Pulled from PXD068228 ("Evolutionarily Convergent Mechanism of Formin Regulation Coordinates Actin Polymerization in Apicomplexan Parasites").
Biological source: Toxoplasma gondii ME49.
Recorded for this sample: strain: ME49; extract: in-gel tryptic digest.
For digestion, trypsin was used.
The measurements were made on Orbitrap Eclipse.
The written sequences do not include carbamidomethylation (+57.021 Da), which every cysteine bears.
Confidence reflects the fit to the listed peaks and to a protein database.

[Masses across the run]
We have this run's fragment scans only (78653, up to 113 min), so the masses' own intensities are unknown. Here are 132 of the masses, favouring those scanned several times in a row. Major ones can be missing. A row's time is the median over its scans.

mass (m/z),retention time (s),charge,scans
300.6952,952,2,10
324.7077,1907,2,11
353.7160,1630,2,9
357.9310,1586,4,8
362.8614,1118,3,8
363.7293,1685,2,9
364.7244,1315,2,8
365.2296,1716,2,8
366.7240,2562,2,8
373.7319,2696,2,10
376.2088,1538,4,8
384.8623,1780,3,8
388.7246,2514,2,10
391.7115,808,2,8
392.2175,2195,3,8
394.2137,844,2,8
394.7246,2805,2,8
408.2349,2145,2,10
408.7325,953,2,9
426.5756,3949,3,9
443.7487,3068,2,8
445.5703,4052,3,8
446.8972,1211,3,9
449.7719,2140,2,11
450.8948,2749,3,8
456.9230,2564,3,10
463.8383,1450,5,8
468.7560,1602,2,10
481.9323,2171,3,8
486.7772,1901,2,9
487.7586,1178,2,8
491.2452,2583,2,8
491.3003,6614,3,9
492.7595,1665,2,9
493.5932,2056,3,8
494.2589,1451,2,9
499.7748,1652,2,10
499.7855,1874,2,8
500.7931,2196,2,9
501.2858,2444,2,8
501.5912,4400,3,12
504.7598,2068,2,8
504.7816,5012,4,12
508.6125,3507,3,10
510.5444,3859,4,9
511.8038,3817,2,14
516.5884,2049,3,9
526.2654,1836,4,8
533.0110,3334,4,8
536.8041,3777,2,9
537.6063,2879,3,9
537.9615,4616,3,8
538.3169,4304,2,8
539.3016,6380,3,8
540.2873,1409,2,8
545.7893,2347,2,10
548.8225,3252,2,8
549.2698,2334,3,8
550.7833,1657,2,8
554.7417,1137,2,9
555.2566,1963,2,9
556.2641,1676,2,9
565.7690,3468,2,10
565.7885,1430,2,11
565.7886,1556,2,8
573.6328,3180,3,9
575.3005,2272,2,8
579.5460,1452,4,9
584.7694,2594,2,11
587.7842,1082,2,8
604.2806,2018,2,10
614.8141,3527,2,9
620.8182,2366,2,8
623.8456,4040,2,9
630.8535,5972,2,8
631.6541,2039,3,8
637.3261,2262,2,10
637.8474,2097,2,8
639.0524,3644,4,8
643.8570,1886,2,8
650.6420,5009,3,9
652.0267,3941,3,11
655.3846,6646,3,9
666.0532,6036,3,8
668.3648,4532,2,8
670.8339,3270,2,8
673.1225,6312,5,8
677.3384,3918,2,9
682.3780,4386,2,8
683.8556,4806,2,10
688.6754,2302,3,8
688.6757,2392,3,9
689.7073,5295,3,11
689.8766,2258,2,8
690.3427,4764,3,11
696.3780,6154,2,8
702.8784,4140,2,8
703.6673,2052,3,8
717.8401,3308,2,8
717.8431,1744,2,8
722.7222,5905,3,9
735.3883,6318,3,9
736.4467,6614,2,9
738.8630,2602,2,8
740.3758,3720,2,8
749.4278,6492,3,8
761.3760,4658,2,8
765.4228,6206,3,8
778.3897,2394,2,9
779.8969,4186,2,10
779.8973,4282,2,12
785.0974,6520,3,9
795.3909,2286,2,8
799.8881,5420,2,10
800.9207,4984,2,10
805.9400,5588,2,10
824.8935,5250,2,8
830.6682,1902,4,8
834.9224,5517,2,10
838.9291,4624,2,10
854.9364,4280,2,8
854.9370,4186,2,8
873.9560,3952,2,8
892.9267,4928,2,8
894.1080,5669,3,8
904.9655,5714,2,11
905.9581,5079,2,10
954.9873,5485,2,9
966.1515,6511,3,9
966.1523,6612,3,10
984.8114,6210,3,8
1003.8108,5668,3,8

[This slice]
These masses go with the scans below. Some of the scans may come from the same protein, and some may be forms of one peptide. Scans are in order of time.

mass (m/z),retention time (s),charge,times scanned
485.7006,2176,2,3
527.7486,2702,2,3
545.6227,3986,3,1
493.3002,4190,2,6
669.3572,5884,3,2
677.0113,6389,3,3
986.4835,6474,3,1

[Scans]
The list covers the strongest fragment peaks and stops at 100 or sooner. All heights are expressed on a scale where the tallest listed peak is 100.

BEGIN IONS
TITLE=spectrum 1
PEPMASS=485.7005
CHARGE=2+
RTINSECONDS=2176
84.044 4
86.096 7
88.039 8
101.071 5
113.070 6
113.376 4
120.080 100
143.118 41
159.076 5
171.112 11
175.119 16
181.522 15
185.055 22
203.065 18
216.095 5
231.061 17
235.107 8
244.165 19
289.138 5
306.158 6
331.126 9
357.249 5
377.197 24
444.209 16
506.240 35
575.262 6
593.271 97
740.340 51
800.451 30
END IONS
Top hit: DDFSEAMR
Confidence in the match: 99%
From: SAG-related sequence SRS67 (SRS67, S8EUR6)
Interpreted peaks: 175.12 is y1 +R, 306.16 is y2 +M, 377.20 is y3 +A, 506.24 is y4 +E, 593.27 is y5 +S, 740.34 is y6 +F, 231.06 is b2 +DD, 575.26 is y5-H2O, 88.04 is a1, 203.07 is a2, 235.11 is internal FS, 84.04 is imm. E-H2O, 120.08 is imm. F

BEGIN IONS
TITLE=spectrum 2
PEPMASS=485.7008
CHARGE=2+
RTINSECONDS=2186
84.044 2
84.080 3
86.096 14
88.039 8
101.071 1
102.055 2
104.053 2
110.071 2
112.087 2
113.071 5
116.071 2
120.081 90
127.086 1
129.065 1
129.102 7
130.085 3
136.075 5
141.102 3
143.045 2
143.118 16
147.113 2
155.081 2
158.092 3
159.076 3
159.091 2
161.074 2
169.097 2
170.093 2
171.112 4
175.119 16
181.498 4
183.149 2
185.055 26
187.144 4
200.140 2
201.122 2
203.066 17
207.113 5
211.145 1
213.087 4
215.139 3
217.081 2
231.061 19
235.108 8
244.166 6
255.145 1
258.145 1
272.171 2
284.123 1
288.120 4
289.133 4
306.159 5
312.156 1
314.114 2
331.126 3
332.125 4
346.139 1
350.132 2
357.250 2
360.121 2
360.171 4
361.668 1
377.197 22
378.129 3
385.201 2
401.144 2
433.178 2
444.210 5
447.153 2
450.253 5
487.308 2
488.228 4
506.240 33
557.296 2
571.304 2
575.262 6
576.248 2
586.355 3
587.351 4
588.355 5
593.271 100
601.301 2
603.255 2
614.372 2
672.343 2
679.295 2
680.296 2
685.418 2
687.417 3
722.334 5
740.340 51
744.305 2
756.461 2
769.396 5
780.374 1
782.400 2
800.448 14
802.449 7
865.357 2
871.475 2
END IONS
The same precursor as scan 1 and at about the same time. Shared peaks include that scan's b2, y1, y2, y3, y4, y5 and y6.
Top hit: DDFSEAMR
Confidence in the match: 99%
From: SAG-related sequence SRS67 (SRS67, S8EUR6)
Interpreted peaks: 175.12 is y1 +R, 306.16 is y2 +M, 377.20 is y3 +A, 506.24 is y4 +E, 593.27 is y5 +S, 740.34 is y6 +F, 231.06 is b2 +DD, 378.13 is b3 +F, 158.09 is y1-NH3, 289.13 is y2-NH3, 360.17 is y3-NH3, 488.23 is y4-H2O, 575.26 is y5-H2O, 576.25 is y5-NH3, 722.33 is y6-H2O, 361.67 is y6-H2O++, 360.12 is b3-H2O, 447.15 is b4-H2O, 88.04 is a1, 203.07 is a2, 350.13 is a3, 207.11 is internal FS-CO, 217.08 is internal SE, 235.11 is internal FS, 288.12 is internal SEA, 314.11 is internal EAM-H2O, 332.13 is internal EAM, 84.04 is imm. E-H2O, 102.06 is imm. E, 104.05 is imm. M, 112.09 is imm. R-NH3, 120.08 is imm. F

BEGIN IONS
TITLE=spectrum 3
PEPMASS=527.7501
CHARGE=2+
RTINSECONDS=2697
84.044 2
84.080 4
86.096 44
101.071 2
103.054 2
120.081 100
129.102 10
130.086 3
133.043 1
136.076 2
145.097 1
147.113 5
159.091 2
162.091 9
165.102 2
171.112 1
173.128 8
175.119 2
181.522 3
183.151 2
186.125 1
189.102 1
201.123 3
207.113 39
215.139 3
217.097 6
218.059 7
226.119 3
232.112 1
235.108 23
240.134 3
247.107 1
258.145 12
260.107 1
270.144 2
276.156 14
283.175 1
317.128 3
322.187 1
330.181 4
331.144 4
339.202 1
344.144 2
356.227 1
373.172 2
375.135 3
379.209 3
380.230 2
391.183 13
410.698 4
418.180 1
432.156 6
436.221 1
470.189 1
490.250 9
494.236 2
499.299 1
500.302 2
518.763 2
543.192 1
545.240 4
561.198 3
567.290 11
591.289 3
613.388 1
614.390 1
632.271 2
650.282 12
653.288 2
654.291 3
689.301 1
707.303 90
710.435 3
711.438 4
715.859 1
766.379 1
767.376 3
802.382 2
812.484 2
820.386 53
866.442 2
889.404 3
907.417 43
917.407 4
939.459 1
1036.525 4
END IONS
Top hit: FSLGCVDEK
Confidence in the match: 50%
Could also be: FSIGCVDEK (50%)
From: SAG-related sequence SRS67 (SRS67, S8EUR6)
Interpreted peaks for the first candidate: 147.11 is y1 +K, 276.16 is y2 +E, 391.18 is y3 +D, 490.25 is y4 +V, 650.28 is y5 +C, 707.30 is y6 +G, 820.39 is y7 +L, 410.70 is y7++, 907.42 is y8 +S, 235.11 is b2 +FS, 129.10 is y1-H2O, 130.09 is y1-NH3, 258.15 is y2-H2O, 373.17 is y3-H2O, 632.27 is y5-H2O, 317.13 is y5-NH3++, 802.38 is y7-H2O, 889.40 is y8-H2O, 217.10 is b2-H2O, 330.18 is b3-H2O, 207.11 is a2, 171.11 is internal LG, 173.13 is internal SL-CO, 201.12 is internal SL, 218.06 is internal GC, 232.11 is internal CV-CO, 260.11 is internal CV, 331.14 is internal LGC, 344.14 is internal VDE, 375.14 is internal CVD, 432.16 is internal GCVD, 84.04 is imm. E-H2O, 84.08 is imm. K-NH3, 86.10 is imm. L/I, 120.08 is imm. F, 133.04 is imm. C(cam)

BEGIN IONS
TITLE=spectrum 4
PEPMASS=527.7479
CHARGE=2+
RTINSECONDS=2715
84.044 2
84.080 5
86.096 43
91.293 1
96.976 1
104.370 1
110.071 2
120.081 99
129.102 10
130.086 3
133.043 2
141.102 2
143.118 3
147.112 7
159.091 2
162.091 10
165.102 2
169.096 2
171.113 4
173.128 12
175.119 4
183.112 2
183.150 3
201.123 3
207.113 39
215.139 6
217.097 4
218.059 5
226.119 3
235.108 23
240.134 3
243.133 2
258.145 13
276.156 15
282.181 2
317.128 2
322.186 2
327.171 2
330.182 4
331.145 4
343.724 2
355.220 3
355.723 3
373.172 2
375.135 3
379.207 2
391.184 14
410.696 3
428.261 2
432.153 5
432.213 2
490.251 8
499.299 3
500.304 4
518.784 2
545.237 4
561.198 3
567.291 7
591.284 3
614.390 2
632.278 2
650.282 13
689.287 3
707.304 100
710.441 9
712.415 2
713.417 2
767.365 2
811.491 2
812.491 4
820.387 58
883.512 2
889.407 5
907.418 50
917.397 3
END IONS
Top hit: FSLGCVDEK
Confidence in the match: 50%
Could also be: FSIGCVDEK (50%)
From: SAG-related sequence SRS67 (SRS67, S8EUR6)
Interpreted peaks for the first candidate: 147.11 is y1 +K, 276.16 is y2 +E, 391.18 is y3 +D, 490.25 is y4 +V, 650.28 is y5 +C, 707.30 is y6 +G, 820.39 is y7 +L, 410.70 is y7++, 907.42 is y8 +S, 235.11 is b2 +FS, 129.10 is y1-H2O, 130.09 is y1-NH3, 258.15 is y2-H2O, 373.17 is y3-H2O, 317.13 is y5-NH3++, 689.29 is y6-H2O, 889.41 is y8-H2O, 217.10 is b2-H2O, 330.18 is b3-H2O, 207.11 is a2, 143.12 is internal LG-CO, 171.11 is internal LG, 173.13 is internal SL-CO, 183.11 is internal SL-H2O, 201.12 is internal SL, 218.06 is internal GC, 331.15 is internal LGC, 375.14 is internal CVD, 432.15 is internal GCVD, 84.04 is imm. E-H2O, 84.08 is imm. K-NH3, 86.10 is imm. L/I, 120.08 is imm. F, 133.04 is imm. C(cam)

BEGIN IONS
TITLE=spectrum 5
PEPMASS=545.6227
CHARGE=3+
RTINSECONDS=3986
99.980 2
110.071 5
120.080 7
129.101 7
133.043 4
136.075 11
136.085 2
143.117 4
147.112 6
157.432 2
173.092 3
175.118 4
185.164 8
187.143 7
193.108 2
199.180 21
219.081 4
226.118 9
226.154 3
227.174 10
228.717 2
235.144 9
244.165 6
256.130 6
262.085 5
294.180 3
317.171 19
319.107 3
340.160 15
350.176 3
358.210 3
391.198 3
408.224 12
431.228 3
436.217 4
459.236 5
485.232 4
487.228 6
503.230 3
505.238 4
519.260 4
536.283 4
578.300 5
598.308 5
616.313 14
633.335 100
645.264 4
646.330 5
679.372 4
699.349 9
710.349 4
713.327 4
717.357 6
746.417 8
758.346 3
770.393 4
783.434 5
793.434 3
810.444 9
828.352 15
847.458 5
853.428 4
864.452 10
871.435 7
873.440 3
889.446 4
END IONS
Top hit: LLCTGATATIPQNFK
Confidence in the match: 99%
From: SAG-related sequence SRS67 (SRS67, S8EUR6)
Interpreted peaks: 147.11 is y1 +K, 294.18 is y2 +F, 408.22 is y3 +N, 536.28 is y4 +Q, 633.34 is y5 +P, 317.17 is y5++, 746.42 is y6 +I, 847.46 is y7 +T, 227.17 is b2 +LL, 616.31 is b6, 717.36 is b7 +T, 889.45 is b9 +AT, 129.10 is y1-H2O, 391.20 is y3-NH3, 519.26 is y4-NH3, 598.31 is b6-H2O, 699.35 is b7-H2O, 770.39 is b8-H2O, 871.44 is b9-H2O, 199.18 is a2, 173.09 is internal AT, 226.12 is internal PQ, 262.09 is internal CT, 319.11 is internal CTG, 340.16 is internal PQN, 487.23 is internal PQNF, 120.08 is imm. F, 133.04 is imm. C(cam)
Probable co-eluting peptide: LVM(ox)AFVM(ox)PNLQNPK/3 at m/z 545.29, with 244.17 is y2, 358.21 is y3, 431.23 is b4, 578.30 is b5, 810.44 is y7

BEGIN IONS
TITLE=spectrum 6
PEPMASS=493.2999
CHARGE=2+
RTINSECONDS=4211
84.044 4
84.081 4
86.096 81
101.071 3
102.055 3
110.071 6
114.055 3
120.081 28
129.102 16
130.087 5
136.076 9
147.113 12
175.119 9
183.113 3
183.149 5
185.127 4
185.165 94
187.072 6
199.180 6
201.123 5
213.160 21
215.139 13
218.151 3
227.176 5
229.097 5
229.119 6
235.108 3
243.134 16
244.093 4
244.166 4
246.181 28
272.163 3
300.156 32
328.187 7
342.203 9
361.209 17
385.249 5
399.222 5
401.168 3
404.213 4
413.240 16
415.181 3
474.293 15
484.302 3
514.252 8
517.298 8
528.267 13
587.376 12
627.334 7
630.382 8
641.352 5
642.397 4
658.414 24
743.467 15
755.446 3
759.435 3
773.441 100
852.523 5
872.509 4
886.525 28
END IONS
Top hit: VLDALIDVK
Confidence in the match: 99%
From: SAG-related sequence SRS67 (SRS67, S8EUR6)
Interpreted peaks: 147.11 is y1 +K, 246.18 is y2 +V, 361.21 is y3 +D, 474.29 is y4 +I, 587.38 is y5 +L, 658.41 is y6 +A, 773.44 is y7 +D, 886.53 is y8 +L, 213.16 is b2 +VL, 328.19 is b3 +D, 399.22 is b4 +A, 129.10 is y1-H2O, 130.09 is y1-NH3, 185.17 is a2, 185.13 is internal AL, 187.07 is internal DA, 199.18 is internal LI-CO, 201.12 is internal LD-CO, 227.18 is internal LI, 229.12 is internal LD, 300.16 is internal LDA, 342.20 is internal LID, 413.24 is internal LDAL, 84.08 is imm. K-NH3, 86.10 is imm. L/I
Probable co-eluting peptide: LELLLADAK/2 at m/z 493.30, with 218.15 is y2, 243.13 is b2, 404.21 is y4, 517.30 is y5, 630.38 is y6, 743.47 is y7, 872.51 is y8

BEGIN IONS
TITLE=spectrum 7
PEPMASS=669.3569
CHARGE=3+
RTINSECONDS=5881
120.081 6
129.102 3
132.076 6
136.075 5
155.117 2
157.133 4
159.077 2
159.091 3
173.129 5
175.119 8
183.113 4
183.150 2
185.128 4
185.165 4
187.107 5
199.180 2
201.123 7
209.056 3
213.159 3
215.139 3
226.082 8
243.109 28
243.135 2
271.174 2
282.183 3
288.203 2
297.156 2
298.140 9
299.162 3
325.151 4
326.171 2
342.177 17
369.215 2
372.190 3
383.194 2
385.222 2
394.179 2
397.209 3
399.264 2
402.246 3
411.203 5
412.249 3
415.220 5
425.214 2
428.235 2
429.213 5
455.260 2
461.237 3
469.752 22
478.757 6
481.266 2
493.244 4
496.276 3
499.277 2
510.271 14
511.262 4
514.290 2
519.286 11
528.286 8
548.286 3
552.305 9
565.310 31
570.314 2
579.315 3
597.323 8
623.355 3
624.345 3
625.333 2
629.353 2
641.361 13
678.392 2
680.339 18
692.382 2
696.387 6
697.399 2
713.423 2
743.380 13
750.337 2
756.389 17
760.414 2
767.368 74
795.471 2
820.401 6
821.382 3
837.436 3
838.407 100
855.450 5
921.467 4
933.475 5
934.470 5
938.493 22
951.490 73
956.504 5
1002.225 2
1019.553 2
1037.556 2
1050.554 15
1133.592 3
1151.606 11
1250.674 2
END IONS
Top hit: NQVSVIDVTVLASDYNLR
Confidence in the match: 99%
From: SAG-related sequence SRS67 (SRS67, S8EUR6)
Interpreted peaks: 175.12 is y1 +R, 288.20 is y2 +L, 402.25 is y3 +N, 565.31 is y4 +Y, 680.34 is y5 +D, 767.37 is y6 +S, 838.41 is y7 +A, 951.49 is y8 +L, 1050.55 is y9 +V, 1151.61 is y10 +T, 1250.67 is y11 +V, 243.11 is b2 +NQ, 342.18 is b3 +V, 429.21 is b4 +S, 641.36 is b6 +VI, 756.39 is b7 +D, 855.45 is b8 +V, 956.50 is b9 +T, 271.17 is y2-NH3, 385.22 is y3-NH3, 548.29 is y4-NH3, 750.34 is y6-NH3, 820.40 is y7-H2O, 821.38 is y7-NH3, 933.48 is y8-H2O, 934.47 is y8-NH3, 1133.59 is y10-H2O, 226.08 is b2-NH3, 325.15 is b3-NH3, 411.20 is b4-H2O, 510.27 is b5-H2O, 623.36 is b6-H2O, 938.49 is b9-H2O, 1037.56 is b10-H2O, 157.13 is internal LA-CO, 159.08 is internal AS, 173.13 is internal VT-CO, 183.11 is internal VT-H2O, 185.13 is internal LA, 185.17 is internal VI-CO, 187.11 is internal VS, 201.12 is internal VT, 213.16 is internal VI, 415.22 is internal SVID, 136.08 is imm. Y

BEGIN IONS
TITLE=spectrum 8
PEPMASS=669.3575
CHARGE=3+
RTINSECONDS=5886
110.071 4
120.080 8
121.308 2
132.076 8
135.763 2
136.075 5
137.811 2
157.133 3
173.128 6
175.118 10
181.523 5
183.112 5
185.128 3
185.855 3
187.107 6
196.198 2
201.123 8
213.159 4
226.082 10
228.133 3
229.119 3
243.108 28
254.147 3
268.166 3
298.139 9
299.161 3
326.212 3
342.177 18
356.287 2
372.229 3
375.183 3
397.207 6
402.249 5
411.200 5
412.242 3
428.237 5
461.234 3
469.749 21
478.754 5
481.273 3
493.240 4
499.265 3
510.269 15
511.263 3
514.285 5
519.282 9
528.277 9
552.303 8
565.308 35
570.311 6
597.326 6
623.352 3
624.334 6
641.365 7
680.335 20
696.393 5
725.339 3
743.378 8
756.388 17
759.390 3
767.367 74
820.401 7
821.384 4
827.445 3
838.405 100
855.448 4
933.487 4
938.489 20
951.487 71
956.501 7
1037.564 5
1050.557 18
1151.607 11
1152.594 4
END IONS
The same precursor as scan 7 and at about the same time. Recurring here: scan 7's y3, y4, y5, y6, y7, y8, y9 and y10.
Top hit: NQVSVIDVTVLASDYNLR
Confidence in the match: 99%
From: SAG-related sequence SRS67 (SRS67, S8EUR6)
Interpreted peaks: 175.12 is y1 +R, 402.25 is y3 +NL, 565.31 is y4 +Y, 680.34 is y5 +D, 767.37 is y6 +S, 838.41 is y7 +A, 951.49 is y8 +L, 1050.56 is y9 +V, 1151.61 is y10 +T, 243.11 is b2 +NQ, 342.18 is b3 +V, 528.28 is b5 +SV, 641.37 is b6 +I, 756.39 is b7 +D, 855.45 is b8 +V, 956.50 is b9 +T, 375.18 is y6-H2O++, 820.40 is y7-H2O, 821.38 is y7-NH3, 226.08 is b2-NH3, 411.20 is b4-H2O, 510.27 is b5-H2O, 623.35 is b6-H2O, 624.33 is b6-NH3, 938.49 is b9-H2O, 1037.56 is b10-H2O, 157.13 is internal LA-CO, 173.13 is internal VT-CO, 183.11 is internal VT-H2O, 185.13 is internal LA, 187.11 is internal VS, 201.12 is internal VT, 213.16 is internal VI, 228.13 is internal QV, 229.12 is internal ID, 136.08 is imm. Y

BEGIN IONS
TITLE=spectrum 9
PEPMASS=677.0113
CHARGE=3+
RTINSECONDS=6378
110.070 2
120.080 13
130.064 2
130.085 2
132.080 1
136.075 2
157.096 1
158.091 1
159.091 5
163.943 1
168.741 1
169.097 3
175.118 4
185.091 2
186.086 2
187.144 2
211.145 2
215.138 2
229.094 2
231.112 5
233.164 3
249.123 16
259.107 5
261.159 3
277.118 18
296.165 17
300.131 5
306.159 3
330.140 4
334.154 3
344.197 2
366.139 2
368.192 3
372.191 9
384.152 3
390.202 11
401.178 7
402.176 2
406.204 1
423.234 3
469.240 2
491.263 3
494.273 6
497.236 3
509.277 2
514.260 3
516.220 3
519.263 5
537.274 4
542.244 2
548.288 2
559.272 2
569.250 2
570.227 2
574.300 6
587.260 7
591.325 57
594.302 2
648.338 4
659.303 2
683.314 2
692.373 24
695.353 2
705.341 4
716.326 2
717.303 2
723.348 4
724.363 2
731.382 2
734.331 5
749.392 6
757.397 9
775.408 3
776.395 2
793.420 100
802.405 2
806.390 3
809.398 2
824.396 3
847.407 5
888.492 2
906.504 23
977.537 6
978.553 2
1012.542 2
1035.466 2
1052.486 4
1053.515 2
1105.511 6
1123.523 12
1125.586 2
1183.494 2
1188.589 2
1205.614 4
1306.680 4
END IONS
Top hit: EFLFWTGGNAITTPATFR
Confidence in the match: 99%
From: SAG-related sequence SRS67 (SRS67, S8EUR6)
Interpreted peaks: 175.12 is y1 +R, 423.23 is y3 +TF, 494.27 is y4 +A, 591.33 is y5 +P, 296.17 is y5++, 692.37 is y6 +T, 793.42 is y7 +T, 906.50 is y8 +I, 977.54 is y9 +A, 1205.61 is y12 +GGN, 1306.68 is y13 +T, 277.12 is b2 +EF, 390.20 is b3 +L, 537.27 is b4 +F, 723.35 is b5 +W, 824.40 is b6 +T, 1052.49 is b9 +GGN, 1123.52 is b10 +A, 158.09 is y1-NH3, 406.20 is y3-NH3, 574.30 is y5-NH3, 775.41 is y7-H2O, 776.40 is y7-NH3, 888.49 is y8-H2O, 1188.59 is y12-NH3, 259.11 is b2-H2O, 372.19 is b3-H2O, 519.26 is b4-H2O, 705.34 is b5-H2O, 806.39 is b6-H2O, 1035.47 is b9-NH3, 1105.51 is b10-H2O, 249.12 is a2, 509.28 is a4, 695.35 is a5, 169.10 is internal PA, 186.09 is internal NA, 187.14 is internal IT-CO, 215.14 is internal IT, 229.09 is internal GGN, 233.16 is internal FL-CO, 261.16 is internal FL, 300.13 is internal GGNA, 306.16 is internal FW-CO, 330.14 is internal TGGN, 334.15 is internal FW, 402.18 is internal WTGG, 548.29 is internal LFWT, 120.08 is imm. F, 159.09 is imm. W

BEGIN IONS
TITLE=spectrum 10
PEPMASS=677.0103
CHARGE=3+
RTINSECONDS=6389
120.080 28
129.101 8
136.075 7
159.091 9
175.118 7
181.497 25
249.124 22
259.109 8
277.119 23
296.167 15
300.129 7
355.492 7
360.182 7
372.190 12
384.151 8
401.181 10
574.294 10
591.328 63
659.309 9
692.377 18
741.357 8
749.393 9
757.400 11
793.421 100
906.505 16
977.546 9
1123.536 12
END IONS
Same precursor as scan 9 and at about the same time. Shared peaks include that scan's b10, y1, y5, y5++, y6, y7, y8 and y9.
Top hit: EFLFWTGGNAITTPATFR
Confidence in the match: 90%
From: SAG-related sequence SRS67 (SRS67, S8EUR6)
Interpreted peaks: 175.12 is y1 +R, 591.33 is y5, 296.17 is y5++, 692.38 is y6 +T, 793.42 is y7 +T, 906.51 is y8 +I, 977.55 is y9 +A, 277.12 is b2 +EF, 1123.54 is b10, 574.29 is y5-NH3, 259.11 is b2-H2O, 372.19 is b3-H2O, 249.12 is a2, 300.13 is internal GGNA, 120.08 is imm. F, 159.09 is imm. W

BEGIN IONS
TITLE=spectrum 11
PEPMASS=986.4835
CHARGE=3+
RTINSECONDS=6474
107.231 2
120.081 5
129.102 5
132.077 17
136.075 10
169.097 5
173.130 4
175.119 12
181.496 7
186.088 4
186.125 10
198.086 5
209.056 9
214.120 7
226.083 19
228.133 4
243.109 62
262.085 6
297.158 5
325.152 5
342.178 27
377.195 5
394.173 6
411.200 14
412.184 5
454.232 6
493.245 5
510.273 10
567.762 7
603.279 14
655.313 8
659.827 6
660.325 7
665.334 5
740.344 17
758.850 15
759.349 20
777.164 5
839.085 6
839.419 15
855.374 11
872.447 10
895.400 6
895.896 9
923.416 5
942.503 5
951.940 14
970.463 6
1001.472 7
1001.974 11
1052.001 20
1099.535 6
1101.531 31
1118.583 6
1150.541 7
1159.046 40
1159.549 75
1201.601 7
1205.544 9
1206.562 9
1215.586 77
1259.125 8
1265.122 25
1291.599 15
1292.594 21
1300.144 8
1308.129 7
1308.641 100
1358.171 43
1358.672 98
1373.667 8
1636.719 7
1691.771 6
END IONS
Relative to scan 8, the neutral mass is about 951.38 Da heavier. Shared peaks include scan 8's b2, b3 and y1.
Top hit: NQVSVIDVTVLASDYNLRDDFSEAMR
Confidence in the match: 99%
From: SAG-related sequence SRS67 (SRS67, S8EUR6)
Interpreted peaks: 175.12 is y1 +R, 377.20 is y3 +AM, 740.34 is y6 +FSE, 855.37 is y7 +D, 758.85 is y12++, 895.40 is y15++ +ASD, 951.94 is y16++ +L, 1001.47 is y17++ +V, 1052.00 is y18++ +T, 1101.53 is y19++ +V, 1159.05 is y20++ +D, 1215.59 is y21++ +I, 1265.12 is y22++ +V, 1308.64 is y23++ +S, 1358.17 is y24++ +V, 243.11 is b2 +NQ, 342.18 is b3 +V, 1150.54 is y20-NH3++, 226.08 is b2-NH3, 325.15 is b3-NH3, 411.20 is b4-H2O, 412.18 is b4-NH3, 510.27 is b5-H2O, 228.13 is internal QV, 120.08 is imm. F, 136.08 is imm. Y, 759.35 is y12++ iso1, 895.90 is y15++ iso1, 1001.97 is y17++ iso1, 1159.55 is y20++ iso1, 1358.67 is y24++ iso1

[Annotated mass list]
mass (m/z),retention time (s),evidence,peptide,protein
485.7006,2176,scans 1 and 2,DDFSEAMR,SRS67
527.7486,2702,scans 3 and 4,FSLGCVDEK (I or L uncertain),SRS67
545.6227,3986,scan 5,LLCTGATATIPQNFK,SRS67
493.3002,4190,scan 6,VLDALIDVK,SRS67
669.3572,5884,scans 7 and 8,NQVSVIDVTVLASDYNLR,SRS67
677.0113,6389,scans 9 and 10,EFLFWTGGNAITTPATFR,SRS67
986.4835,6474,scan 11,NQVSVIDVTVLASDYNLRDDFSEAMR,SRS67

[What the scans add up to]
- Scans 1, 2, 3, 4, 5, 6, 7, 8, 9, 10 and 11: 7 peptides of SAG-related sequence SRS67 (SRS67, S8EUR6). These scans cover residues 37-45, 62-76, 106-123 and 137-171 of its 210 residues.